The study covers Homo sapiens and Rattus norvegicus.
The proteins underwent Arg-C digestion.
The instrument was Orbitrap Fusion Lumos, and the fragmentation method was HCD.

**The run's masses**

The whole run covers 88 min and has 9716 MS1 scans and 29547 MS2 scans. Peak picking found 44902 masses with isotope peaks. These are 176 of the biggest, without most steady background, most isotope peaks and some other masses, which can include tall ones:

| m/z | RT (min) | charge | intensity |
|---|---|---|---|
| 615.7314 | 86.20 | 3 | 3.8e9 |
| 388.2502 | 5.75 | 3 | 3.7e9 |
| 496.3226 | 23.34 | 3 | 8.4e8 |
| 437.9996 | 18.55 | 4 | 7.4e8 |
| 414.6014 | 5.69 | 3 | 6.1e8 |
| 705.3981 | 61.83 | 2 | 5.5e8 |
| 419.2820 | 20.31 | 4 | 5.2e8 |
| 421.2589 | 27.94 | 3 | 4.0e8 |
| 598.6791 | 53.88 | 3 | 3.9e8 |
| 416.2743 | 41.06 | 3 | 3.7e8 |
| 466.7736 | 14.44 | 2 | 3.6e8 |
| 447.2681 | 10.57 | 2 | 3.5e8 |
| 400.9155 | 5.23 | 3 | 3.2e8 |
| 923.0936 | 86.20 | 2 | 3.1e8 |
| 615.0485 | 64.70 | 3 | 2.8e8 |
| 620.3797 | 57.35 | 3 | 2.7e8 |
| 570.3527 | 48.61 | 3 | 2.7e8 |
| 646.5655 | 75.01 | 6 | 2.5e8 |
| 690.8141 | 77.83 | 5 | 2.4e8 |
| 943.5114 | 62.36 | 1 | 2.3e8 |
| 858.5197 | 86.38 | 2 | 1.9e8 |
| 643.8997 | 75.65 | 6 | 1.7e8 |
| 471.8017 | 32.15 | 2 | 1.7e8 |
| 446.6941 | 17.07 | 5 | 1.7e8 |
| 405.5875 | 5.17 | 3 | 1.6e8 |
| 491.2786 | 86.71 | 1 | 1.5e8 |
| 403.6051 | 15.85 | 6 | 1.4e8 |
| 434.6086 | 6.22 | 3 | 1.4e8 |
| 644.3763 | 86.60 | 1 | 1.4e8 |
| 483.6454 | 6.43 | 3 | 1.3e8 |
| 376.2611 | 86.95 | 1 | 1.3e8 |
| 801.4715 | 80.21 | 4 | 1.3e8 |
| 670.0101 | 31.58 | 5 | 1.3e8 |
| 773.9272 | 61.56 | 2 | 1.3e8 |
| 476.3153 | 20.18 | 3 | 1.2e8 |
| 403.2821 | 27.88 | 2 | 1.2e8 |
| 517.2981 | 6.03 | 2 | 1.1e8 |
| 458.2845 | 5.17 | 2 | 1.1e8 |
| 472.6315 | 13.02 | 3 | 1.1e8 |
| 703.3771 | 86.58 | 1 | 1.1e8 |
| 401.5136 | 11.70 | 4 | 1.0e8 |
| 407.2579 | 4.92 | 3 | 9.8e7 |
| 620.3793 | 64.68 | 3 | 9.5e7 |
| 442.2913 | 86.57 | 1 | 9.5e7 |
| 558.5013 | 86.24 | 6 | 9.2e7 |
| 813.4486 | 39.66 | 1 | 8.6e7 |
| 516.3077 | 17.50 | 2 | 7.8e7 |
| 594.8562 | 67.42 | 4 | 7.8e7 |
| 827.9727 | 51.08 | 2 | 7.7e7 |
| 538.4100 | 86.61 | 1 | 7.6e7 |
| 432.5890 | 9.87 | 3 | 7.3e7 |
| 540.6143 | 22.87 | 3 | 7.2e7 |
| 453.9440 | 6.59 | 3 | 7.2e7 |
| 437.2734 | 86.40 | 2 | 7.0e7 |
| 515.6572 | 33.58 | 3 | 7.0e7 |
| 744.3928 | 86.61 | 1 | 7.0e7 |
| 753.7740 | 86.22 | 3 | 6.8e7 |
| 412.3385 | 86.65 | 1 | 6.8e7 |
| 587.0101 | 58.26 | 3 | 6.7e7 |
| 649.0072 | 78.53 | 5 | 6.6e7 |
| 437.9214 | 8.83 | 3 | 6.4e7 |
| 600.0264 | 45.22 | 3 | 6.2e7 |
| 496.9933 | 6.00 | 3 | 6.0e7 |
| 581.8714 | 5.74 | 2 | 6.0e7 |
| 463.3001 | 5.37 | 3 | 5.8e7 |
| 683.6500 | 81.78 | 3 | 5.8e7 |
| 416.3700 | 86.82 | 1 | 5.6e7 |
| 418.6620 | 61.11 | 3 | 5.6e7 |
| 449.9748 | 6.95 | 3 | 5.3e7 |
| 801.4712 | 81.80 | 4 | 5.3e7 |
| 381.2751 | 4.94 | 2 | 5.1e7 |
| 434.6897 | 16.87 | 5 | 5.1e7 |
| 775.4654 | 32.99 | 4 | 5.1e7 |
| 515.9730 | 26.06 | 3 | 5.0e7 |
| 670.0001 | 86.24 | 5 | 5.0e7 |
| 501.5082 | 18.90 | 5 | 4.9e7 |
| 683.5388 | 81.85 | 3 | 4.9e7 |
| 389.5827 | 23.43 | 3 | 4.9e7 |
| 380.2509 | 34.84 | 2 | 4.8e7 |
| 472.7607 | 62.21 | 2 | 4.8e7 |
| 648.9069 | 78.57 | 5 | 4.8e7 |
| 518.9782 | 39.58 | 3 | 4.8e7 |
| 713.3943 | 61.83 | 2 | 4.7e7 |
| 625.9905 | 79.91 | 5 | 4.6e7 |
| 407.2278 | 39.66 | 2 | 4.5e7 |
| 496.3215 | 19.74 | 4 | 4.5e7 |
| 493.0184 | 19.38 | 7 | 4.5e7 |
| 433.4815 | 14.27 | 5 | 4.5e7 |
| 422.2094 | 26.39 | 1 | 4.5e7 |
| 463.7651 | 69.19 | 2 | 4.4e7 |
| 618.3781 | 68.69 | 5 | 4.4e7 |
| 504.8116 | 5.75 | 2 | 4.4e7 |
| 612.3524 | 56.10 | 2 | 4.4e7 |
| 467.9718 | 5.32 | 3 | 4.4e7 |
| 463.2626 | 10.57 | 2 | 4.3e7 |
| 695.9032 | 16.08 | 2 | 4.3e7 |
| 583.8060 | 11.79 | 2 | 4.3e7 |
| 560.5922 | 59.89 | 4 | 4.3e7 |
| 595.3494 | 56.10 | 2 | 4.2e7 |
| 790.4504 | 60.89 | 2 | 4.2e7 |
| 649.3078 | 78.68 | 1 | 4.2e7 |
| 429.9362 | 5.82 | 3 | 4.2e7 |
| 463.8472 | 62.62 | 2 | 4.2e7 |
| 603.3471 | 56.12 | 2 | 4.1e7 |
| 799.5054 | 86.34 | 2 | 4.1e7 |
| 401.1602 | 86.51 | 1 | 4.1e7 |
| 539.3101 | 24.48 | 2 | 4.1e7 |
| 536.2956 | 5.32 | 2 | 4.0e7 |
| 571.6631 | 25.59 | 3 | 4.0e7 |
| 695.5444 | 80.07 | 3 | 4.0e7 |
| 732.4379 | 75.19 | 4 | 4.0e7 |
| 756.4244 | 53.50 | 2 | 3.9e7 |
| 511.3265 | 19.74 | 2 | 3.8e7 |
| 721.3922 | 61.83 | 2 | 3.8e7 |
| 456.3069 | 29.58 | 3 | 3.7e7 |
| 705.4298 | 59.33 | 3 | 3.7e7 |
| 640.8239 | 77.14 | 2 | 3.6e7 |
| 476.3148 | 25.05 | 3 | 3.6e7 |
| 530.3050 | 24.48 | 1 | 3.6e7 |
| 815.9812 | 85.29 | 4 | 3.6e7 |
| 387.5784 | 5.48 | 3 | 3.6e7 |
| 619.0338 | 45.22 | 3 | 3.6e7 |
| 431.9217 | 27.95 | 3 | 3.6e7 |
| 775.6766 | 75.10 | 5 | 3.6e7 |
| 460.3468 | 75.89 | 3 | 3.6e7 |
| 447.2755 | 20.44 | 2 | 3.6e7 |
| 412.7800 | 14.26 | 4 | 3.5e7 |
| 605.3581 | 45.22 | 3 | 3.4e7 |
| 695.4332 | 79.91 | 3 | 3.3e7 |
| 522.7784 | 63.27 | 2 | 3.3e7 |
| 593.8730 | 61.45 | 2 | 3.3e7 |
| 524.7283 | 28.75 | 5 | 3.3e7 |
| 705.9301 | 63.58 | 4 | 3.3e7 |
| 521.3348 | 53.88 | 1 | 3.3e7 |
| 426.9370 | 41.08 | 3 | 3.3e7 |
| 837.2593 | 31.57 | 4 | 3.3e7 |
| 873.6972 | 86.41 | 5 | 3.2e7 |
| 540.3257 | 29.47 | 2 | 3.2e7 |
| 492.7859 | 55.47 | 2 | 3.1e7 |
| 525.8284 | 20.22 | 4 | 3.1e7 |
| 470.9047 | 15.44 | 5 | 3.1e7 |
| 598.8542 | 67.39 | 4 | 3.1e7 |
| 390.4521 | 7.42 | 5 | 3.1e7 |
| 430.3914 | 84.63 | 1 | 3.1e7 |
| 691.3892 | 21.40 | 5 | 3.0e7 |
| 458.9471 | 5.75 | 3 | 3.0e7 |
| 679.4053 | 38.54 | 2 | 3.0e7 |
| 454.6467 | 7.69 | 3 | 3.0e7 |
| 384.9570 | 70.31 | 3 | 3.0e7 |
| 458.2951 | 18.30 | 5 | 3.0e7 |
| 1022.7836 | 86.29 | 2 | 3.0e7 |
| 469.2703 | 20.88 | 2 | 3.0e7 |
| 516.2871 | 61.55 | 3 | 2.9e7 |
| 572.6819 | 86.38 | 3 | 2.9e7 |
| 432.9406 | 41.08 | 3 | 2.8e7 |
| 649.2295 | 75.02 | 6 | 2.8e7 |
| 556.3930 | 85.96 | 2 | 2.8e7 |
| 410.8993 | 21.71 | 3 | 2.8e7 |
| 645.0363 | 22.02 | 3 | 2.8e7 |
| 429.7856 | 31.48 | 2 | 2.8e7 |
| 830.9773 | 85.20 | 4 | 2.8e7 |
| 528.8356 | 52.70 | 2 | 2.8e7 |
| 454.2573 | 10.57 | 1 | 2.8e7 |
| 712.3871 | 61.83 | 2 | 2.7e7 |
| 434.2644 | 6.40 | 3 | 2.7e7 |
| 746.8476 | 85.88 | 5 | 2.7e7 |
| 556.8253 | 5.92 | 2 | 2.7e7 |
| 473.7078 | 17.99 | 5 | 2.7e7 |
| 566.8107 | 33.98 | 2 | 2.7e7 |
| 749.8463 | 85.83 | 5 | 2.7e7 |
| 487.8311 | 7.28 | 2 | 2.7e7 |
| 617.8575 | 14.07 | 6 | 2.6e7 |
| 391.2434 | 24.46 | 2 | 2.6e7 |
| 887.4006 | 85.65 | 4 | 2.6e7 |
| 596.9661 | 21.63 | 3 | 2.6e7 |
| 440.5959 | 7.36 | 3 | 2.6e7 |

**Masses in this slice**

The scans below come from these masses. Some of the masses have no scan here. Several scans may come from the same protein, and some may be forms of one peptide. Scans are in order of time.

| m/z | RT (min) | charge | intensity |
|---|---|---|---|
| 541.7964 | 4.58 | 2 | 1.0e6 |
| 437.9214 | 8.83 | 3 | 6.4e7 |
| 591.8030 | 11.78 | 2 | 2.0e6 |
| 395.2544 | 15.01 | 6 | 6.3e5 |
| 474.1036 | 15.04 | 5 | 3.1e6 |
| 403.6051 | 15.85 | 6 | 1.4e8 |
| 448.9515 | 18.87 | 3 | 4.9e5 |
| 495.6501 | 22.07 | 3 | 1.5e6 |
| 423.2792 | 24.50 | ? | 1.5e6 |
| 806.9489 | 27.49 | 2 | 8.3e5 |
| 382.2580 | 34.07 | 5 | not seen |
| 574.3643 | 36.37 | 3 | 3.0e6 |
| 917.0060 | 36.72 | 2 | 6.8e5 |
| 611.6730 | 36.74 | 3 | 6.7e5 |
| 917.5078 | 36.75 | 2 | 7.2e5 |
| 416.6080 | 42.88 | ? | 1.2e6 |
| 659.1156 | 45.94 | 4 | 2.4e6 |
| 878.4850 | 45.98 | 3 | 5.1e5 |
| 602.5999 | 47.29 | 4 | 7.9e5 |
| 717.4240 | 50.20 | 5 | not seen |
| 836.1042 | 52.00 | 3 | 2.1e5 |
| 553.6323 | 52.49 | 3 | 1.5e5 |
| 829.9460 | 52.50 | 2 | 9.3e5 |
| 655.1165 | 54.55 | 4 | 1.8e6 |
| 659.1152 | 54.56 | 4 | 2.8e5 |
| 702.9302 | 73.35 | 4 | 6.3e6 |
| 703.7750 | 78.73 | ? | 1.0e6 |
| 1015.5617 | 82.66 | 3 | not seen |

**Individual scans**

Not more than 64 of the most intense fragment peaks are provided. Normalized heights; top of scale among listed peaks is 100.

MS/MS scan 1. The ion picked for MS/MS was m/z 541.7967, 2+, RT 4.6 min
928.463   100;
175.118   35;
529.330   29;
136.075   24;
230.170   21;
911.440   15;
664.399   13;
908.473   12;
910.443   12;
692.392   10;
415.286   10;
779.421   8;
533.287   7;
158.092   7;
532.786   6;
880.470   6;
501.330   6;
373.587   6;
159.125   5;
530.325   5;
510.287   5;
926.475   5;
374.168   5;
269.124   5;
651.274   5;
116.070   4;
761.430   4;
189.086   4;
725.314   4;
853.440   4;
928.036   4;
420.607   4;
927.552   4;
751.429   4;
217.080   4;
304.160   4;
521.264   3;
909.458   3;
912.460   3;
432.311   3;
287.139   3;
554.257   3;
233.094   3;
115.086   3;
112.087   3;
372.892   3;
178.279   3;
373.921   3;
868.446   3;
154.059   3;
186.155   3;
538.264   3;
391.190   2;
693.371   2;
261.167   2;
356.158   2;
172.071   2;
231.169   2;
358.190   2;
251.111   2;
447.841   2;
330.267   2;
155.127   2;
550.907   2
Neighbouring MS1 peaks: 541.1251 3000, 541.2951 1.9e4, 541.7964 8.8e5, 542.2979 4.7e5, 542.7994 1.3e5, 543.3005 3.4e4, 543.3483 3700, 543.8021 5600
Candidate: K[TMT6plex]GNYSER
Conf.: tentative
Runners-up: [TMT6plex]-KGNYSER - speculative
The fragments leave the site open.
From: Histone H2A type 3 (H2AC25, Q7L7L0, Homo sapiens) (or a close relative), if the peptide is right
Labelled peaks (top candidate): y1 175.118; y2 304.160; y3 391.190; y4 554.257; y6 725.314; b2 415.286; b3 529.330; b4 692.392; b5 779.421; b6 908.473; y1-NH3 158.092; y2-NH3 287.139; y3-NH3 374.168; y5-NH3 651.274; a1 330.267; a3 501.330; a4 664.399; a5 751.429; a6 880.470; parent-H2O++ 532.786; parent-NH3++ 533.287; immonium R-NH3 112.087; immonium Y 136.075; tag ion 230.170

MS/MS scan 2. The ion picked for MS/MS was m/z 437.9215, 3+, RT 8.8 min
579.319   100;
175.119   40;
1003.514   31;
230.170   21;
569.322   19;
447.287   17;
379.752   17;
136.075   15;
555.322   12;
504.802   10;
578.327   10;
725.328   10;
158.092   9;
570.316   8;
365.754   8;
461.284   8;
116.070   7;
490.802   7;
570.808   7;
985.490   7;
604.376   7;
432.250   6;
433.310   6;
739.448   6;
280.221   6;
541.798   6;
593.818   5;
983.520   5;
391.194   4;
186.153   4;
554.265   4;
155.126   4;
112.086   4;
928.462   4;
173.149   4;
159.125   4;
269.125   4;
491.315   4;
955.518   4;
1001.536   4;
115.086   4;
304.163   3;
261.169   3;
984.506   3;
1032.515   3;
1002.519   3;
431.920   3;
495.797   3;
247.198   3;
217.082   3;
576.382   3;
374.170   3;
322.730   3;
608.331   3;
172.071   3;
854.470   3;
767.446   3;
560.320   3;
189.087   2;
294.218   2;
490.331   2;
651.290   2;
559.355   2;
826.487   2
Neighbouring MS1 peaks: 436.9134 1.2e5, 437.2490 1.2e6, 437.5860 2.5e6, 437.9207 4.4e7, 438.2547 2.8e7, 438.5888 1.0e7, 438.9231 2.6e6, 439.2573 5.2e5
Candidate: [TMT6plex]-K[TMT6plex]GNYSER
Conf.: firm
From: Histone H2A type 3 (H2AC25, Q7L7L0, Homo sapiens) (or a close relative)
Labelled peaks: y1 175.119; y2 304.163; y3 391.194; y4 554.265; y6 725.328; b1++ 294.218; b2++ 322.730; b3++ 379.752; b4++ 461.284; b5++ 504.802; b6++ 569.322; y1-NH3 158.092; y3-NH3 374.170; y4-NH3++ 269.125; b5-H2O++ 495.797; b6-H2O++ 560.320; parent-H2O+++ 431.920; parent-NH3+++ 432.250; immonium R-NH3 112.086; immonium Y 136.075; tag ion 230.170

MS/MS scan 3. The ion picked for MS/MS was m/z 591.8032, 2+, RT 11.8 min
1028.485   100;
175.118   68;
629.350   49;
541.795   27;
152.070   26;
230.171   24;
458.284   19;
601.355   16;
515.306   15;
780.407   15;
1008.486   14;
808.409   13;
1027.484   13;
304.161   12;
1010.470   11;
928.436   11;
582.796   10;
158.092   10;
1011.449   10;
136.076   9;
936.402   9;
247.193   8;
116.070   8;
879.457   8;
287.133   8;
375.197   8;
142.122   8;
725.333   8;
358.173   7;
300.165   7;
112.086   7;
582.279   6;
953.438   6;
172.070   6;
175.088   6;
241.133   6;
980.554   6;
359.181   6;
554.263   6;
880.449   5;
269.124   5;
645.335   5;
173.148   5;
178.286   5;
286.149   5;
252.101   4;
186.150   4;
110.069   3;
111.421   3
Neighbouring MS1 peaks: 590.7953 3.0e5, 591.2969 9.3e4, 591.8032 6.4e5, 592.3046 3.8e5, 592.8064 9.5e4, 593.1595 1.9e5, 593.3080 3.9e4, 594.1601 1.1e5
Compared with scan 2, this peptide measures about 129.15 Da lighter. The peaks in common include scan 2's y1, y2, y4 and y6.
Candidate: [TMT6plex]-K[Succinyl]GNYSER
Conf.: good
From: Histone H2A type 3 (H2AC25, Q7L7L0, Homo sapiens) (or a close relative)
Labelled peaks: y1 175.118; y2 304.161; y4 554.263; y6 725.333; b1 458.284; b2 515.306; b3 629.350; b5 879.457; b6 1008.486; y1-NH3 158.092; y2-H2O 286.149; y2-NH3 287.133; y4-NH3++ 269.124; a3 601.355; parent-H2O++ 582.796; immonium R-NH3 112.086; immonium Y 136.076; tag ion 230.171

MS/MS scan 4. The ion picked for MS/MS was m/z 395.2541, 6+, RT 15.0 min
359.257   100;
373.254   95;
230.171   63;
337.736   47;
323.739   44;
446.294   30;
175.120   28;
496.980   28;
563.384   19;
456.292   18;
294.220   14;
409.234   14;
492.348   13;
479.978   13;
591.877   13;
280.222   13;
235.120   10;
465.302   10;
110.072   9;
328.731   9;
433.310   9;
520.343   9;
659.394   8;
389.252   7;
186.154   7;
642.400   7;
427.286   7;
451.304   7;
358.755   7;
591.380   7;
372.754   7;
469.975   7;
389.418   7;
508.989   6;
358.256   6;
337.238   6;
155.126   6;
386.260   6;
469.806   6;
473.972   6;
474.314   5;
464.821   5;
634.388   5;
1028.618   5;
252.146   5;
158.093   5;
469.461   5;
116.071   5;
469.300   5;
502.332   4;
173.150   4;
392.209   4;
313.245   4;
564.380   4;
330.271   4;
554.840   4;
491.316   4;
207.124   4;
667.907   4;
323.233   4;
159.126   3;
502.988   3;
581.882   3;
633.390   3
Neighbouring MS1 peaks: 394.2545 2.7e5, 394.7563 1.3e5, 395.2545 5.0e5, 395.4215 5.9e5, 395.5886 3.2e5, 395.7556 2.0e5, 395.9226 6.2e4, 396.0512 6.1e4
Candidate: [TMT6plex]-K[TMT6plex]SAPSTGGVK[TMT6plex]K[TMT6plex]PHR
Conf.: firm
From: Histone H3.3 (H3-3A, P84243, Homo sapiens)
Labelled peaks: y1 175.120; y3 409.234; y7+++ 427.286; y8+++ 446.294; y9+++ 479.978; y10+++ 508.989; b1++ 294.220; b2++ 337.736; b3++ 373.254; b5++ 465.302; y1-NH3 158.093; y3-NH3 392.209; b2-H2O++ 328.731; b5-H2O++ 456.292; immonium H 110.072; tag ion 230.171

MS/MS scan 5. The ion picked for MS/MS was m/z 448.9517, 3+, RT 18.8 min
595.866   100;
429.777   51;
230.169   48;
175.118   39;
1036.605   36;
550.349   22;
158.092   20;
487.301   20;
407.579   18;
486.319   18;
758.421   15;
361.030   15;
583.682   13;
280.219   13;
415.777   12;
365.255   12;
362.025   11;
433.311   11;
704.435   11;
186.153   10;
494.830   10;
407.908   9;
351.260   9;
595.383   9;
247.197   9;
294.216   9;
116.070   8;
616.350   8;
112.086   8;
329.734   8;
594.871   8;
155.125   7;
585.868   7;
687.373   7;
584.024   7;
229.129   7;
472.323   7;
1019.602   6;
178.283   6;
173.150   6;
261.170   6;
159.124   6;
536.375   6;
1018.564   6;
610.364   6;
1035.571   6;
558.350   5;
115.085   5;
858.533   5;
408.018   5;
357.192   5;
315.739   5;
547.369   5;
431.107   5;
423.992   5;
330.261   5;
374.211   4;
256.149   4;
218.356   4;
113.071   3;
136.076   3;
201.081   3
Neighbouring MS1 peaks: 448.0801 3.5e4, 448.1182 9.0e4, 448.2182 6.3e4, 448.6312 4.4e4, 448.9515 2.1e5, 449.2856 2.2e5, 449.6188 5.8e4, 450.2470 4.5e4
Candidate: [TMT6plex]-K[TMT6plex]AAELQAR
Conf.: firm
From: U4/U6 small nuclear ribonucleoprotein Prp3 (PRPF3, O43395, Homo sapiens)
Labelled peaks: y1 175.118; y3 374.211; y4 487.301; y5 616.350; y6 687.373; y7 758.421; b1++ 294.216; b2++ 329.734; b3++ 365.255; b4 858.533; b4++ 429.777; b5++ 486.319; b6++ 550.349; b7++ 585.868; y1-NH3 158.092; y2-NH3 229.129; y3-NH3 357.192; immonium R-NH3 112.086; tag ion 230.169

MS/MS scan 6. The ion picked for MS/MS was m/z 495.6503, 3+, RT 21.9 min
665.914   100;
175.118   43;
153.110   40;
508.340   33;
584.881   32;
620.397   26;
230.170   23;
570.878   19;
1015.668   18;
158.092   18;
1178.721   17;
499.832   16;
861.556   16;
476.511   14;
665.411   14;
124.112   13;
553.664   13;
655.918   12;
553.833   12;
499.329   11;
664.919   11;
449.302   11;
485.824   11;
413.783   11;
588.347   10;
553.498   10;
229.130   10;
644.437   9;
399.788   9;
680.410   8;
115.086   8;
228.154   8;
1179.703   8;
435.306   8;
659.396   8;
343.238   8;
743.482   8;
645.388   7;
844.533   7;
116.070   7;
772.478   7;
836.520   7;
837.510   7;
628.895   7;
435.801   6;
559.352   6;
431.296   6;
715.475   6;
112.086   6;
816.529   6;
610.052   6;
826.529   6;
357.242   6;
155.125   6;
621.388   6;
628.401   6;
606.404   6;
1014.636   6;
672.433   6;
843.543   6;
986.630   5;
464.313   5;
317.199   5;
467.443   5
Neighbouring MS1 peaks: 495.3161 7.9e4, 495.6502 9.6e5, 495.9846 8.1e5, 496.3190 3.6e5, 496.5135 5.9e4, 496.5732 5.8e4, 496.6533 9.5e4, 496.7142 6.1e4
Candidate: [TMT6plex]-APAK[TMT6plex]ATNVVR
Conf.: tentative
From: UDP-glucose:glycoprotein glucosyltransferase 2 (UGGT2, Q9NYU1, Homo sapiens), if the peptide is right
Labelled peaks: y1 175.118; y5 588.347; y6 659.396; b4++ 413.783; b5++ 449.302; b6++ 499.832; b9++ 655.918; y1-NH3 158.092; immonium R-NH3 112.086; tag ion 230.170

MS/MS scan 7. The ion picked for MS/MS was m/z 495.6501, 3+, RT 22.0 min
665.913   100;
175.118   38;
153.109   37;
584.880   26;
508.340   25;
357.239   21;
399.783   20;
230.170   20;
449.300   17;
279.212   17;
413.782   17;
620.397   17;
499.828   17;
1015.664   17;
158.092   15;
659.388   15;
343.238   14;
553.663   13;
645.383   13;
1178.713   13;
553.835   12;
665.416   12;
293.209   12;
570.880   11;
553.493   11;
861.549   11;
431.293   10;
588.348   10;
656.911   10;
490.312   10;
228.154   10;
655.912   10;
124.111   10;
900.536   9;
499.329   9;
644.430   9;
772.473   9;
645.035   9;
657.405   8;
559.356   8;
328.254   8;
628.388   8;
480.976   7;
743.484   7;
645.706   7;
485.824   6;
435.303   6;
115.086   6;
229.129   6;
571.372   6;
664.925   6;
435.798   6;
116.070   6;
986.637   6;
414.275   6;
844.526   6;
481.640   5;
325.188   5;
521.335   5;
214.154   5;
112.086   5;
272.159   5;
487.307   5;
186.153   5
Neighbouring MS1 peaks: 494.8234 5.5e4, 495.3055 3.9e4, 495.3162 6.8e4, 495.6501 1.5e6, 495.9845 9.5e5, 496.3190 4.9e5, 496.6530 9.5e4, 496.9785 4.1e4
Candidate: [TMT6plex]-APAK[TMT6plex]ATNVVR
Conf.: tentative
From: UDP-glucose:glycoprotein glucosyltransferase 2 (UGGT2, Q9NYU1, Homo sapiens), if the peptide is right
Labelled peaks: y1 175.118; y4 487.307; y5 588.348; y6 659.388; b4++ 413.782; b5++ 449.300; b6++ 499.828; b9++ 655.912; y1-NH3 158.092; immonium R-NH3 112.086; tag ion 230.170

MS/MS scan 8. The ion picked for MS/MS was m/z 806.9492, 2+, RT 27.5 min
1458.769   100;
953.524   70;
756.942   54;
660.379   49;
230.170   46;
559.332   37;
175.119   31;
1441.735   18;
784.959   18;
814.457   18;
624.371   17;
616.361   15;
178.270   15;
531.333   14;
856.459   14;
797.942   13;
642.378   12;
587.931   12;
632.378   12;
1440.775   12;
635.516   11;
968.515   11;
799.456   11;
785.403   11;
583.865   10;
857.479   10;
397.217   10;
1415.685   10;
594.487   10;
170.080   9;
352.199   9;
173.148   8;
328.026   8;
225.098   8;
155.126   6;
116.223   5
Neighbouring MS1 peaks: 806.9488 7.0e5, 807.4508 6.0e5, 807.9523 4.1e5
Candidate: [TMT6plex]-TK[Succinyl]TPGPGAQSALR
Conf.: good
From: Small ribosomal subunit protein uS11 (RPS14, P62263, Homo sapiens)
Labelled peaks: y1 175.119; y8 799.456; y9 856.459; y10 953.524; b2 559.332; b3 660.379; b5 814.457; b7 968.515; b3-H2O 642.378; a2 531.333; a3 632.378; parent-H2O++ 797.942; tag ion 230.170

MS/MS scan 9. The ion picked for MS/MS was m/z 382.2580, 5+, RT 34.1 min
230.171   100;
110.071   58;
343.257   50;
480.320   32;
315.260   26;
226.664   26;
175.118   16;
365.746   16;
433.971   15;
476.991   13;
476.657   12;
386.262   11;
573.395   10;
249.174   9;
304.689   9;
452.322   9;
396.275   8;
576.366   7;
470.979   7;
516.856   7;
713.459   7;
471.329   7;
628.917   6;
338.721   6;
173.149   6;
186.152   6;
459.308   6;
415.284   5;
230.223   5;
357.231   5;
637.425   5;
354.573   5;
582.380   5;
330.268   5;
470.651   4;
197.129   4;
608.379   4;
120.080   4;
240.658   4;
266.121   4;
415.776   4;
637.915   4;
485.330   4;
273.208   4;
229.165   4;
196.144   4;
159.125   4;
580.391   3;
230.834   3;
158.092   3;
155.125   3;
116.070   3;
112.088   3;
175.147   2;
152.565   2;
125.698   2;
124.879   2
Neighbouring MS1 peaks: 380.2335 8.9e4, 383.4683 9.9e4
Candidate: [TMT6plex]-LHQLK[TMT6plex]VPTK[TMT6plex]R
Conf.: firm
From: Probable rRNA-processing protein EBP2 (EBNA1BP2, Q99848, Homo sapiens)
Labelled peaks: y1 175.118; y4++ 365.746; y5++ 415.284; y6+++ 396.275; y7+++ 433.971; y8+++ 476.657; b1 343.257; b2 480.320; b2++ 240.658; b3 608.379; b3++ 304.689; b7++ 637.915; b8+++ 459.308; y1-NH3 158.092; y4-NH3 713.459; y4-NH3++ 357.231; b6-H2O++ 580.391; b7-H2O++ 628.917; a1 315.260; a2 452.322; int(VP) 197.129; immonium H 110.071; immonium R-NH3 112.088; tag ion 230.171; y8+++ isotope 476.991

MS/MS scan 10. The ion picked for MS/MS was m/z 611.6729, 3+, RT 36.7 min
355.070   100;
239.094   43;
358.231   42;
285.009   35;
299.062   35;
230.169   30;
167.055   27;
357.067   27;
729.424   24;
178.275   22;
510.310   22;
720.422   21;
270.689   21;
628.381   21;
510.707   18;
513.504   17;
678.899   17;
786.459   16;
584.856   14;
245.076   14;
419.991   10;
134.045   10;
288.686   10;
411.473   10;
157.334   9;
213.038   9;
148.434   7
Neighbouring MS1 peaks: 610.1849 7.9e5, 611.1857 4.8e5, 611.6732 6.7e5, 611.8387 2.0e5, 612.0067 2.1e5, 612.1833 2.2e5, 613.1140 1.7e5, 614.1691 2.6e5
Candidate: [TMT6plex]-QPIQK[TMT6plex]DSTTLED
Conf.: firm
From: Zinc finger protein 346 (ZNF346, Q9UL40, Homo sapiens)
Labelled peaks: y1 134.045; b1 358.231; b6++ 584.856; b7++ 628.381; b8++ 678.899; b9++ 729.424; y2-H2O 245.076; b9-H2O++ 720.422; tag ion 230.169

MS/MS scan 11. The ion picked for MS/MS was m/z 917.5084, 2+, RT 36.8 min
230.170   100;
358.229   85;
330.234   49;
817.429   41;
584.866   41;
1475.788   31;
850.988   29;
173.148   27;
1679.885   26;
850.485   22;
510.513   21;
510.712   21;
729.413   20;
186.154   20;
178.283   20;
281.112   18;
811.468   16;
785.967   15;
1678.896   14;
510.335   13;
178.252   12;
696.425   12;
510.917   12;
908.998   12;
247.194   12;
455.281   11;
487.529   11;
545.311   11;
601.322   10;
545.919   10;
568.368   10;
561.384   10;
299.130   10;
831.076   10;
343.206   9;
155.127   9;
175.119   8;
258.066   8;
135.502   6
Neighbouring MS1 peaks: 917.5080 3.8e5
Candidate: [TMT6plex]-QPIQK[TMT6plex]DSTTLED as its M+1 isotope
Conf.: firm
From: Zinc finger protein 346 (ZNF346, Q9UL40, Homo sapiens)
Labelled peaks: y11 1475.788; b1 358.229; b2 455.281; b3 568.368; b4 696.425; b6++ 584.866; b9++ 729.413; b10++ 785.967; b11++ 850.485; a1 330.234; tag ion 230.170; b11++ isotope 850.988

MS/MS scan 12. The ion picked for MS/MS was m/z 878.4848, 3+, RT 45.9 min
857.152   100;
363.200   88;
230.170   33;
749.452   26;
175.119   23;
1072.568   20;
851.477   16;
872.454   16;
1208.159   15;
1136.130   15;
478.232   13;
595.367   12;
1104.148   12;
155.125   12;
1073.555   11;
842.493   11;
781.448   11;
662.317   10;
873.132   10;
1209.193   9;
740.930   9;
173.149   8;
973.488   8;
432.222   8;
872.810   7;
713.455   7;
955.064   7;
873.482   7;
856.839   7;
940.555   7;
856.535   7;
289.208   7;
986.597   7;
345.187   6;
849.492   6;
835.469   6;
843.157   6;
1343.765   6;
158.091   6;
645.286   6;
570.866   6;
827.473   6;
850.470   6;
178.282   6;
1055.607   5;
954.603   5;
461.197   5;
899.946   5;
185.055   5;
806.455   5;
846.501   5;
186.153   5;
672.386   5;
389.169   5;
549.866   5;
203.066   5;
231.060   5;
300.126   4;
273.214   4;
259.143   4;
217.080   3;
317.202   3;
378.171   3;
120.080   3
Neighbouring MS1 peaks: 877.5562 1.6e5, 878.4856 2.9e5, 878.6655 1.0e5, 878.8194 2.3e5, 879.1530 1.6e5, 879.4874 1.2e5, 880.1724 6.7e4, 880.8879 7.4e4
Candidate: [TMT6plex]-SGM[Oxidation]K[TMT6plex]IGRIEDVTPIPSDSTR
Conf.: good
From: Small ribosomal subunit protein uS11 (RPS14, P62263, Homo sapiens)
Labelled peaks: y1 175.119; y3 363.200; y4 478.232; y6 662.317; y8 872.454; y9 973.488; y10 1072.568; b1 317.202; b10++ 781.448; b17++ 1136.130; y1-NH3 158.091; y2-NH3 259.143; y3-H2O 345.187; y4-NH3 461.197; y6-NH3 645.286; a1 289.208; parent-CH4SO+++ 857.152; parent-NH3+++ 872.810; tag ion 230.170

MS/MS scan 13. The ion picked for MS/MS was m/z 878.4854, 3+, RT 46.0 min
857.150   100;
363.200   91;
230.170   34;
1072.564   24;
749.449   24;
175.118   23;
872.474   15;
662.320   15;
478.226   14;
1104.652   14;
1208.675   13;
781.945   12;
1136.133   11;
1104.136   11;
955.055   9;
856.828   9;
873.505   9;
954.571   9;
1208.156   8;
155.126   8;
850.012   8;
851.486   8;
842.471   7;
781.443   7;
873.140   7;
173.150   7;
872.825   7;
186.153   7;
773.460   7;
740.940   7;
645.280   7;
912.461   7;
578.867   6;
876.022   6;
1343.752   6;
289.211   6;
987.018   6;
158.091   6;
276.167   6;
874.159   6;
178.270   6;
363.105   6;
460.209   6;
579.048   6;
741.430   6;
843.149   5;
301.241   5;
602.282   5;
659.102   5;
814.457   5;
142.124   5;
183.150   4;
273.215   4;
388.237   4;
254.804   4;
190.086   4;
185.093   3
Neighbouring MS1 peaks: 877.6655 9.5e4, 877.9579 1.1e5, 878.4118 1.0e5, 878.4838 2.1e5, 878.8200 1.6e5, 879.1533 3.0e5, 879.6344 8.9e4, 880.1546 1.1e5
The same precursor as scan 12 and at about the same time. Shared peaks include scan 12's b10++, b17++, y1, y3, y4 and y10.
Candidate: [TMT6plex]-SGM[Oxidation]K[TMT6plex]IGRIEDVTPIPSDSTR
Conf.: good
From: Small ribosomal subunit protein uS11 (RPS14, P62263, Homo sapiens)
Labelled peaks: y1 175.118; y2 276.167; y3 363.200; y4 478.226; y10 1072.564; b10++ 781.443; b17++ 1136.133; y1-NH3 158.091; y6-NH3 645.280; parent-CH4SO+++ 857.150; parent-H2O+++ 872.474; tag ion 230.170; b10++ isotope 781.945

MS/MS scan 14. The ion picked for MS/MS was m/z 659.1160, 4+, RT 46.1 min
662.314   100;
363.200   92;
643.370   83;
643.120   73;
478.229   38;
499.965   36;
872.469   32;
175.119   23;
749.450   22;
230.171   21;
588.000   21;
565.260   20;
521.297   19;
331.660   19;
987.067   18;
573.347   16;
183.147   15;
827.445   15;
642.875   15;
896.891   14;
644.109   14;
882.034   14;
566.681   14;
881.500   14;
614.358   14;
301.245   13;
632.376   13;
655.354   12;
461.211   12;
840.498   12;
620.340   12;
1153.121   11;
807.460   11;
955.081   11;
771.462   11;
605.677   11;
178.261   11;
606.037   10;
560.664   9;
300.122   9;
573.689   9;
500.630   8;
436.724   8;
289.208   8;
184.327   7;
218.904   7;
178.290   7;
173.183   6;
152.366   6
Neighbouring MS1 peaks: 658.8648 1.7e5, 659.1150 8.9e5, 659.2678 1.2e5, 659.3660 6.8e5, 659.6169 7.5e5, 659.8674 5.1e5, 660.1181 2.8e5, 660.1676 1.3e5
The same neutral mass as scan 13, at another charge and at about the same time. Shared peaks include scan 13's y1, y3 and y4.
Candidate: [TMT6plex]-SGM[Oxidation]K[TMT6plex]IGRIEDVTPIPSDSTR
Conf.: good
From: Small ribosomal subunit protein uS11 (RPS14, P62263, Homo sapiens)
Labelled peaks: y1 175.119; y3 363.200; y4 478.229; y5 565.260; y6 662.314; y6++ 331.660; y8++ 436.724; b10+++ 521.297; b12++ 881.500; b12+++ 588.000; a1 289.208; parent-CH4SO++++ 643.120; int(PSD) 300.122; tag ion 230.171; parent-CH4SO++++ isotope 643.370

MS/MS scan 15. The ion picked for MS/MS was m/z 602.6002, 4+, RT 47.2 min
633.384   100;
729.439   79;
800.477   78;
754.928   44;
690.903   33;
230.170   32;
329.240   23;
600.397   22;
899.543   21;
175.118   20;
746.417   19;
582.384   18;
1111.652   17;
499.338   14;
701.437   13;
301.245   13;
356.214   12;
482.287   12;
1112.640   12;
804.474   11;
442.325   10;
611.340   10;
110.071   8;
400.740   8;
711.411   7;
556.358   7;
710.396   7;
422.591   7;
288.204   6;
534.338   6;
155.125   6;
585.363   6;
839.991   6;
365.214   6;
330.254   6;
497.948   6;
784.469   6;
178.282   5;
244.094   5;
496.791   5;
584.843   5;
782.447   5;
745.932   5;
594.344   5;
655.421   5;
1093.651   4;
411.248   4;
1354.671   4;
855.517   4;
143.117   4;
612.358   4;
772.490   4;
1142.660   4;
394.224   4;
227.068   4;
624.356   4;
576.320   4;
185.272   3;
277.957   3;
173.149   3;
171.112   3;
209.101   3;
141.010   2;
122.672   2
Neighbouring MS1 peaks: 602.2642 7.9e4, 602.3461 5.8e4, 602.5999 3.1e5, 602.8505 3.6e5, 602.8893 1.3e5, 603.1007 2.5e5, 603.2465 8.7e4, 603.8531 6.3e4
Candidate: [TMT6plex]-VLGTEAVQDPTK[TMT6plex]VEAHVR
Conf.: firm
From: U4/U6 small nuclear ribonucleoprotein Prp3 (PRPF3, O43395, Homo sapiens)
Labelled peaks: y1 175.118; y3 411.248; y4 482.287; y5 611.340; y6 710.396; y7++ 534.338; y9++ 633.384; y9+++ 422.591; y10++ 690.903; y11++ 754.928; y12++ 804.474; y13++ 839.991; b1 329.240; b2 442.325; b4 600.397; b5 729.439; b6 800.477; b7 899.543; y3-NH3 394.224; y11-H2O++ 745.932; y11-NH3++ 746.417; b4-H2O 582.384; a1 301.245; int(LG-CO) 143.117; int(LG) 171.112; int(QD) 244.094; int(PTK[TMT6plex]VEA) 855.517; immonium H 110.071; tag ion 230.170

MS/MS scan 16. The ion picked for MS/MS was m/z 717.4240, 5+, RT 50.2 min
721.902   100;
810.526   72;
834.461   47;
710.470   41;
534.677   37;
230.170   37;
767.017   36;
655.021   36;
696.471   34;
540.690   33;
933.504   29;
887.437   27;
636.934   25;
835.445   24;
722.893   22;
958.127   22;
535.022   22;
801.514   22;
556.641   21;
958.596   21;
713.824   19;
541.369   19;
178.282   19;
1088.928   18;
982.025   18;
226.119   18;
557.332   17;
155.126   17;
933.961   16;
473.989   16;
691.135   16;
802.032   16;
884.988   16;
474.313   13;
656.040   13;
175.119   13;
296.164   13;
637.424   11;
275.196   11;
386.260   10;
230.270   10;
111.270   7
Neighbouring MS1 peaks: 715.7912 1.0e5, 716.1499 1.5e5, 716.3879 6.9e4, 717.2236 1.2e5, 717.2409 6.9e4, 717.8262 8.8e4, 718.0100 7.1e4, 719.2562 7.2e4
Candidate: [TMT6plex]-K[TMT6plex]K[TMT6plex]QLSFISPPTPQPK[TMT6plex]TPSSSQPER as its M+1 isotope
Conf.: good
From: U4/U6 small nuclear ribonucleoprotein Prp3 (PRPF3, O43395, Homo sapiens)
Labelled peaks: y1 175.119; y8 887.437; y11++ 721.902; y13++ 834.461; y13+++ 556.641; y14++ 884.988; y15++ 933.504; y16++ 982.025; y16+++ 655.021; b5++ 636.934; b6++ 710.470; b6+++ 473.989; b7++ 767.017; b8++ 810.526; b8+++ 540.690; b11++ 958.127; b8-H2O++ 801.514; b8-NH3++ 802.032; parent-NH3^5 713.824; int(PQ) 226.119; int(PPT) 296.164; tag ion 230.170

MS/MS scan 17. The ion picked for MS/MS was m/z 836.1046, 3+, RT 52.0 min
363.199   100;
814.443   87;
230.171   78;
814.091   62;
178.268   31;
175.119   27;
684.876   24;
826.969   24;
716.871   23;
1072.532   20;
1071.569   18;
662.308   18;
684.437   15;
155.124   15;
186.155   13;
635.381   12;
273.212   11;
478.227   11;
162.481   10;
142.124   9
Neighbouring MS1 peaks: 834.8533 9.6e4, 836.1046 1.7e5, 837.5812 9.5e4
Candidate: [TMT6plex]-SGM[Oxidation]K[Succinyl]IGRIEDVTPIPSDSTR as its M+2 isotope
Conf.: tentative
From: Small ribosomal subunit protein uS11 (RPS14, P62263, Homo sapiens), if the peptide is right
Labelled peaks: y1 175.119; y3 363.199; y4 478.227; y6 662.308; b10++ 716.871; b17++ 1071.569; tag ion 230.171

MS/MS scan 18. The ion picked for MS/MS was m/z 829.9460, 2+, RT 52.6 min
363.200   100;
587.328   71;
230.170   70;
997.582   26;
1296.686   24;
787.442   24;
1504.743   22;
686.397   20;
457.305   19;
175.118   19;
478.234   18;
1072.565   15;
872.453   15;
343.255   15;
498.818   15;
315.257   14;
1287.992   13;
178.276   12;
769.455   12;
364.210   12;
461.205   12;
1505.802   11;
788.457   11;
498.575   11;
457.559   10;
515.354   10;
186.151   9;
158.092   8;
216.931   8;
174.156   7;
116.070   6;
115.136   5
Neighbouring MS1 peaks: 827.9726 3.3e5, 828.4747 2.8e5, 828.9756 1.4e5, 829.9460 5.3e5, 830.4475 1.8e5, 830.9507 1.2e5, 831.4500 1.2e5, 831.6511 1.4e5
Compared with scan 12, this peptide measures about 974.56 Da lighter. Shared peaks include scan 12's y1, y3, y4, y8 and y10.
Candidate: [TMT6plex]-IEDVTPIPSDSTR
Conf.: firm
From: Small ribosomal subunit protein uS11 (RPS14, P62263, Homo sapiens)
Labelled peaks: y1 175.118; y3 363.200; y4 478.234; y8 872.453; y10 1072.565; b1 343.255; b3 587.328; b4 686.397; b5 787.442; b7 997.582; b10 1296.686; y1-NH3 158.092; y4-NH3 461.205; a1 315.257; tag ion 230.170

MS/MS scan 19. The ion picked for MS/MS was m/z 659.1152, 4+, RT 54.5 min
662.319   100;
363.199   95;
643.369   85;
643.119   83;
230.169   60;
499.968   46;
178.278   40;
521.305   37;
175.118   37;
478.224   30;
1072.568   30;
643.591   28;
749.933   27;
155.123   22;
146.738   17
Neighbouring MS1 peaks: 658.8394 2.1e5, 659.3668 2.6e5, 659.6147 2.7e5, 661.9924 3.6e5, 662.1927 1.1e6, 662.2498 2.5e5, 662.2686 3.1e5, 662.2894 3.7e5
The same neutral mass as scan 12, in a different charge state, but 9 min later. The peaks in common include scan 12's y1, y3, y4, y6 and y10.
Candidate: [TMT6plex]-SGM[Oxidation]K[TMT6plex]IGRIEDVTPIPSDSTR
Conf.: good
From: Small ribosomal subunit protein uS11 (RPS14, P62263, Homo sapiens)
Labelled peaks: y1 175.118; y3 363.199; y4 478.224; y6 662.319; y10 1072.568; b10+++ 521.305; parent-CH4SO++++ 643.119; tag ion 230.169; parent-CH4SO++++ isotope 643.369

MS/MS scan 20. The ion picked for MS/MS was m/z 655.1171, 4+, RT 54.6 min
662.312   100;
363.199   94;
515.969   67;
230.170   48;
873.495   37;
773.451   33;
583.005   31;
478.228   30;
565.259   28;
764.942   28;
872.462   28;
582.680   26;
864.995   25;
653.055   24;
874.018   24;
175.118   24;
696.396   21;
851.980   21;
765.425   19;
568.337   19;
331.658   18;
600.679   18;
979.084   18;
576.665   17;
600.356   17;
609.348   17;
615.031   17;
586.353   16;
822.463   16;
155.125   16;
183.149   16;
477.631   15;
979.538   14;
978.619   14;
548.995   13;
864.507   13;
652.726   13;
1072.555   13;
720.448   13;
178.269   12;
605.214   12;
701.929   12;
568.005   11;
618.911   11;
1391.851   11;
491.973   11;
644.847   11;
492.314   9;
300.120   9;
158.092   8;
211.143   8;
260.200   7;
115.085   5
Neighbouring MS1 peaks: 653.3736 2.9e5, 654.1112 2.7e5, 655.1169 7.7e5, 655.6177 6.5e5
Relative to scan 19, this peptide measures about 15.99 Da lighter. The peaks in common include scan 19's y1, y3, y4, y6 and y10. Shifted by that mass, divided by the ion's charge: that scan's b10+++ to 515.969.
Candidate: [TMT6plex]-SGMK[TMT6plex]IGRIEDVTPIPSDSTR
Conf.: firm
From: Small ribosomal subunit protein uS11 (RPS14, P62263, Homo sapiens)
Labelled peaks: y1 175.118; y3 363.199; y4 478.228; y5 565.259; y6 662.312; y6++ 331.658; y8 872.462; y10 1072.555; b9+++ 477.631; b10++ 773.451; b10+++ 515.969; b11+++ 548.995; b12++ 873.495; b12+++ 582.680; b13+++ 615.031; b14+++ 652.726; y1-NH3 158.092; b7-NH3++ 586.353; b10-NH3++ 764.942; b12-H2O++ 864.507; b12-NH3++ 864.995; int(PSD) 300.120; tag ion 230.170; b14+++ isotope 653.055

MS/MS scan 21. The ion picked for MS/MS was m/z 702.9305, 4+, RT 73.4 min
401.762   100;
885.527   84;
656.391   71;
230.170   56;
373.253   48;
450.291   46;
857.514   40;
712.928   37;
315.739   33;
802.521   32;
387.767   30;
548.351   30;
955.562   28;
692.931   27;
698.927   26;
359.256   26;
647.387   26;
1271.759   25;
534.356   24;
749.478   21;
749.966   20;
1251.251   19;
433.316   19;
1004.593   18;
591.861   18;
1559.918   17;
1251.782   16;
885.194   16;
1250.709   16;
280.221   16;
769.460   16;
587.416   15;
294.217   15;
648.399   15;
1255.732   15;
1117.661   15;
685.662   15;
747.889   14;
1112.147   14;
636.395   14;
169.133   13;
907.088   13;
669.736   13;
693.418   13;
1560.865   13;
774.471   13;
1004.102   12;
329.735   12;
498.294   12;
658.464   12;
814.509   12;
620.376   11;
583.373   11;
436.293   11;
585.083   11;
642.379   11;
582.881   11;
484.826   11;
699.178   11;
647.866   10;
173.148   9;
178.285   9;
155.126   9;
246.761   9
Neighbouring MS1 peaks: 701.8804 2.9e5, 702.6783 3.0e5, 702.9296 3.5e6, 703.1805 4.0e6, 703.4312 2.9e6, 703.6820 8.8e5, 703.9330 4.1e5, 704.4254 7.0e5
Candidate: no reliable match

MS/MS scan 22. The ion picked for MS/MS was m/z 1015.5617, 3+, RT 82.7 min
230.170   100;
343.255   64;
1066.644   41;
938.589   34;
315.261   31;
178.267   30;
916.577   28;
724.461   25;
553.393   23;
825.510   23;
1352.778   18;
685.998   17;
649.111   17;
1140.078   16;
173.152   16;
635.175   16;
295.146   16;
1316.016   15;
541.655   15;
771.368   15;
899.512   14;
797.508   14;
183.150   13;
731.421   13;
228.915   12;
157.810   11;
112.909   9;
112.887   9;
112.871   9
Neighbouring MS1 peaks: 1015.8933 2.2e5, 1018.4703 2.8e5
Candidate: [TMT6plex]-LPIGNTIQPSQAATFMNDAIEK[TMT6plex]AR
Conf.: good
From: U4/U6 small nuclear ribonucleoprotein Prp3 (PRPF3, O43395, Homo sapiens)
Labelled peaks: y6 916.577; b1 343.255; b3 553.393; b5 724.461; b6 825.510; b7 938.589; b8 1066.644; a1 315.261; a6 797.508; tag ion 230.170

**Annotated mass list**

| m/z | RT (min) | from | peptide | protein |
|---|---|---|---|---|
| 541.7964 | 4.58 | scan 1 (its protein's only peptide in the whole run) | K[TMT6plex]GNYSER (uncertain) | H2AC25 (or a close relative), if the peptide is right (rests on one peptide) |
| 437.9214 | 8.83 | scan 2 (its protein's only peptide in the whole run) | [TMT6plex]-K[TMT6plex]GNYSER | H2AC25 (or a close relative) (rests on one peptide) |
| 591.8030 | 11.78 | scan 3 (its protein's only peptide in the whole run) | [TMT6plex]-K[Succinyl]GNYSER | H2AC25 (or a close relative) (rests on one peptide) |
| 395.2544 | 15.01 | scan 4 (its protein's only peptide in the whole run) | [TMT6plex]-K[TMT6plex]SAPSTGGVK[TMT6plex]K[TMT6plex]PHR | H3-3A (rests on one peptide) |
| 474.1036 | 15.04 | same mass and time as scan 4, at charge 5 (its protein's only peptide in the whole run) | [TMT6plex]-K[TMT6plex]SAPSTGGVK[TMT6plex]K[TMT6plex]PHR | H3-3A (rests on one peptide) |
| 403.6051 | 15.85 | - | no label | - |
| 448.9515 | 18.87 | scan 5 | [TMT6plex]-K[TMT6plex]AAELQAR | PRPF3 |
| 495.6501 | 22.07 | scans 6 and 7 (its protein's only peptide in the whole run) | [TMT6plex]-APAK[TMT6plex]ATNVVR (only a guess) | UGGT2, if the peptide is right (rests on one peptide) |
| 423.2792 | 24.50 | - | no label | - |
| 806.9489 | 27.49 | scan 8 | [TMT6plex]-TK[Succinyl]TPGPGAQSALR | RPS14 |
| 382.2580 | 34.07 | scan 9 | [TMT6plex]-LHQLK[TMT6plex]VPTK[TMT6plex]R | EBNA1BP2 |
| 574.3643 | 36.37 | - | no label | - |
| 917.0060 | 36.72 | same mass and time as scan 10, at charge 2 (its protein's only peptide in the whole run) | [TMT6plex]-QPIQK[TMT6plex]DSTTLED | ZNF346 (rests on one peptide) |
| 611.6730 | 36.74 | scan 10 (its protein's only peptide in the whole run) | [TMT6plex]-QPIQK[TMT6plex]DSTTLED | ZNF346 (rests on one peptide) |
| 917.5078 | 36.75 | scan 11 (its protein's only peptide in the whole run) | [TMT6plex]-QPIQK[TMT6plex]DSTTLED as its M+1 isotope | ZNF346 (rests on one peptide) |
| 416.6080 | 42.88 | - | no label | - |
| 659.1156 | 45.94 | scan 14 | [TMT6plex]-SGM[Oxidation]K[TMT6plex]IGRIEDVTPIPSDSTR | RPS14 |
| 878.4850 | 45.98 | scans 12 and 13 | [TMT6plex]-SGM[Oxidation]K[TMT6plex]IGRIEDVTPIPSDSTR | RPS14 |
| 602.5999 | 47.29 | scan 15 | [TMT6plex]-VLGTEAVQDPTK[TMT6plex]VEAHVR | PRPF3 |
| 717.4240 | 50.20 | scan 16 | [TMT6plex]-K[TMT6plex]K[TMT6plex]QLSFISPPTPQPK[TMT6plex]TPSSSQPER as its M+1 isotope | PRPF3 |
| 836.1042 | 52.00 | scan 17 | [TMT6plex]-SGM[Oxidation]K[Succinyl]IGRIEDVTPIPSDSTR as its M+2 isotope (only a guess) | RPS14, if the peptide is right |
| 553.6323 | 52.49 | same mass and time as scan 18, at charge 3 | [TMT6plex]-IEDVTPIPSDSTR | RPS14 |
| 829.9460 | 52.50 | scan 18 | [TMT6plex]-IEDVTPIPSDSTR | RPS14 |
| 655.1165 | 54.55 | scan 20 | [TMT6plex]-SGMK[TMT6plex]IGRIEDVTPIPSDSTR | RPS14 |
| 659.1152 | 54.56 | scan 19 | [TMT6plex]-SGM[Oxidation]K[TMT6plex]IGRIEDVTPIPSDSTR | RPS14 |
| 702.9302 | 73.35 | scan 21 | no label | - |
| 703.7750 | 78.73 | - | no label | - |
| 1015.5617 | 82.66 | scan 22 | [TMT6plex]-LPIGNTIQPSQAATFMNDAIEK[TMT6plex]AR | PRPF3 |

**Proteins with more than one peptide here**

- Scans 5, 15, 16 and 22: 4 peptides of U4/U6 small nuclear ribonucleoprotein Prp3 (PRPF3, O43395, Homo sapiens). These scans cover residues 157-212 and 484-501 of its 683 residues.
- Scans 8, 12, 13, 14, 18, 19 and 20: 3 peptides of Small ribosomal subunit protein uS11 (RPS14, P62263, Homo sapiens). These scans cover residues 105-117 and 122-141 of its 151 residues. Scan 17 may belong here too.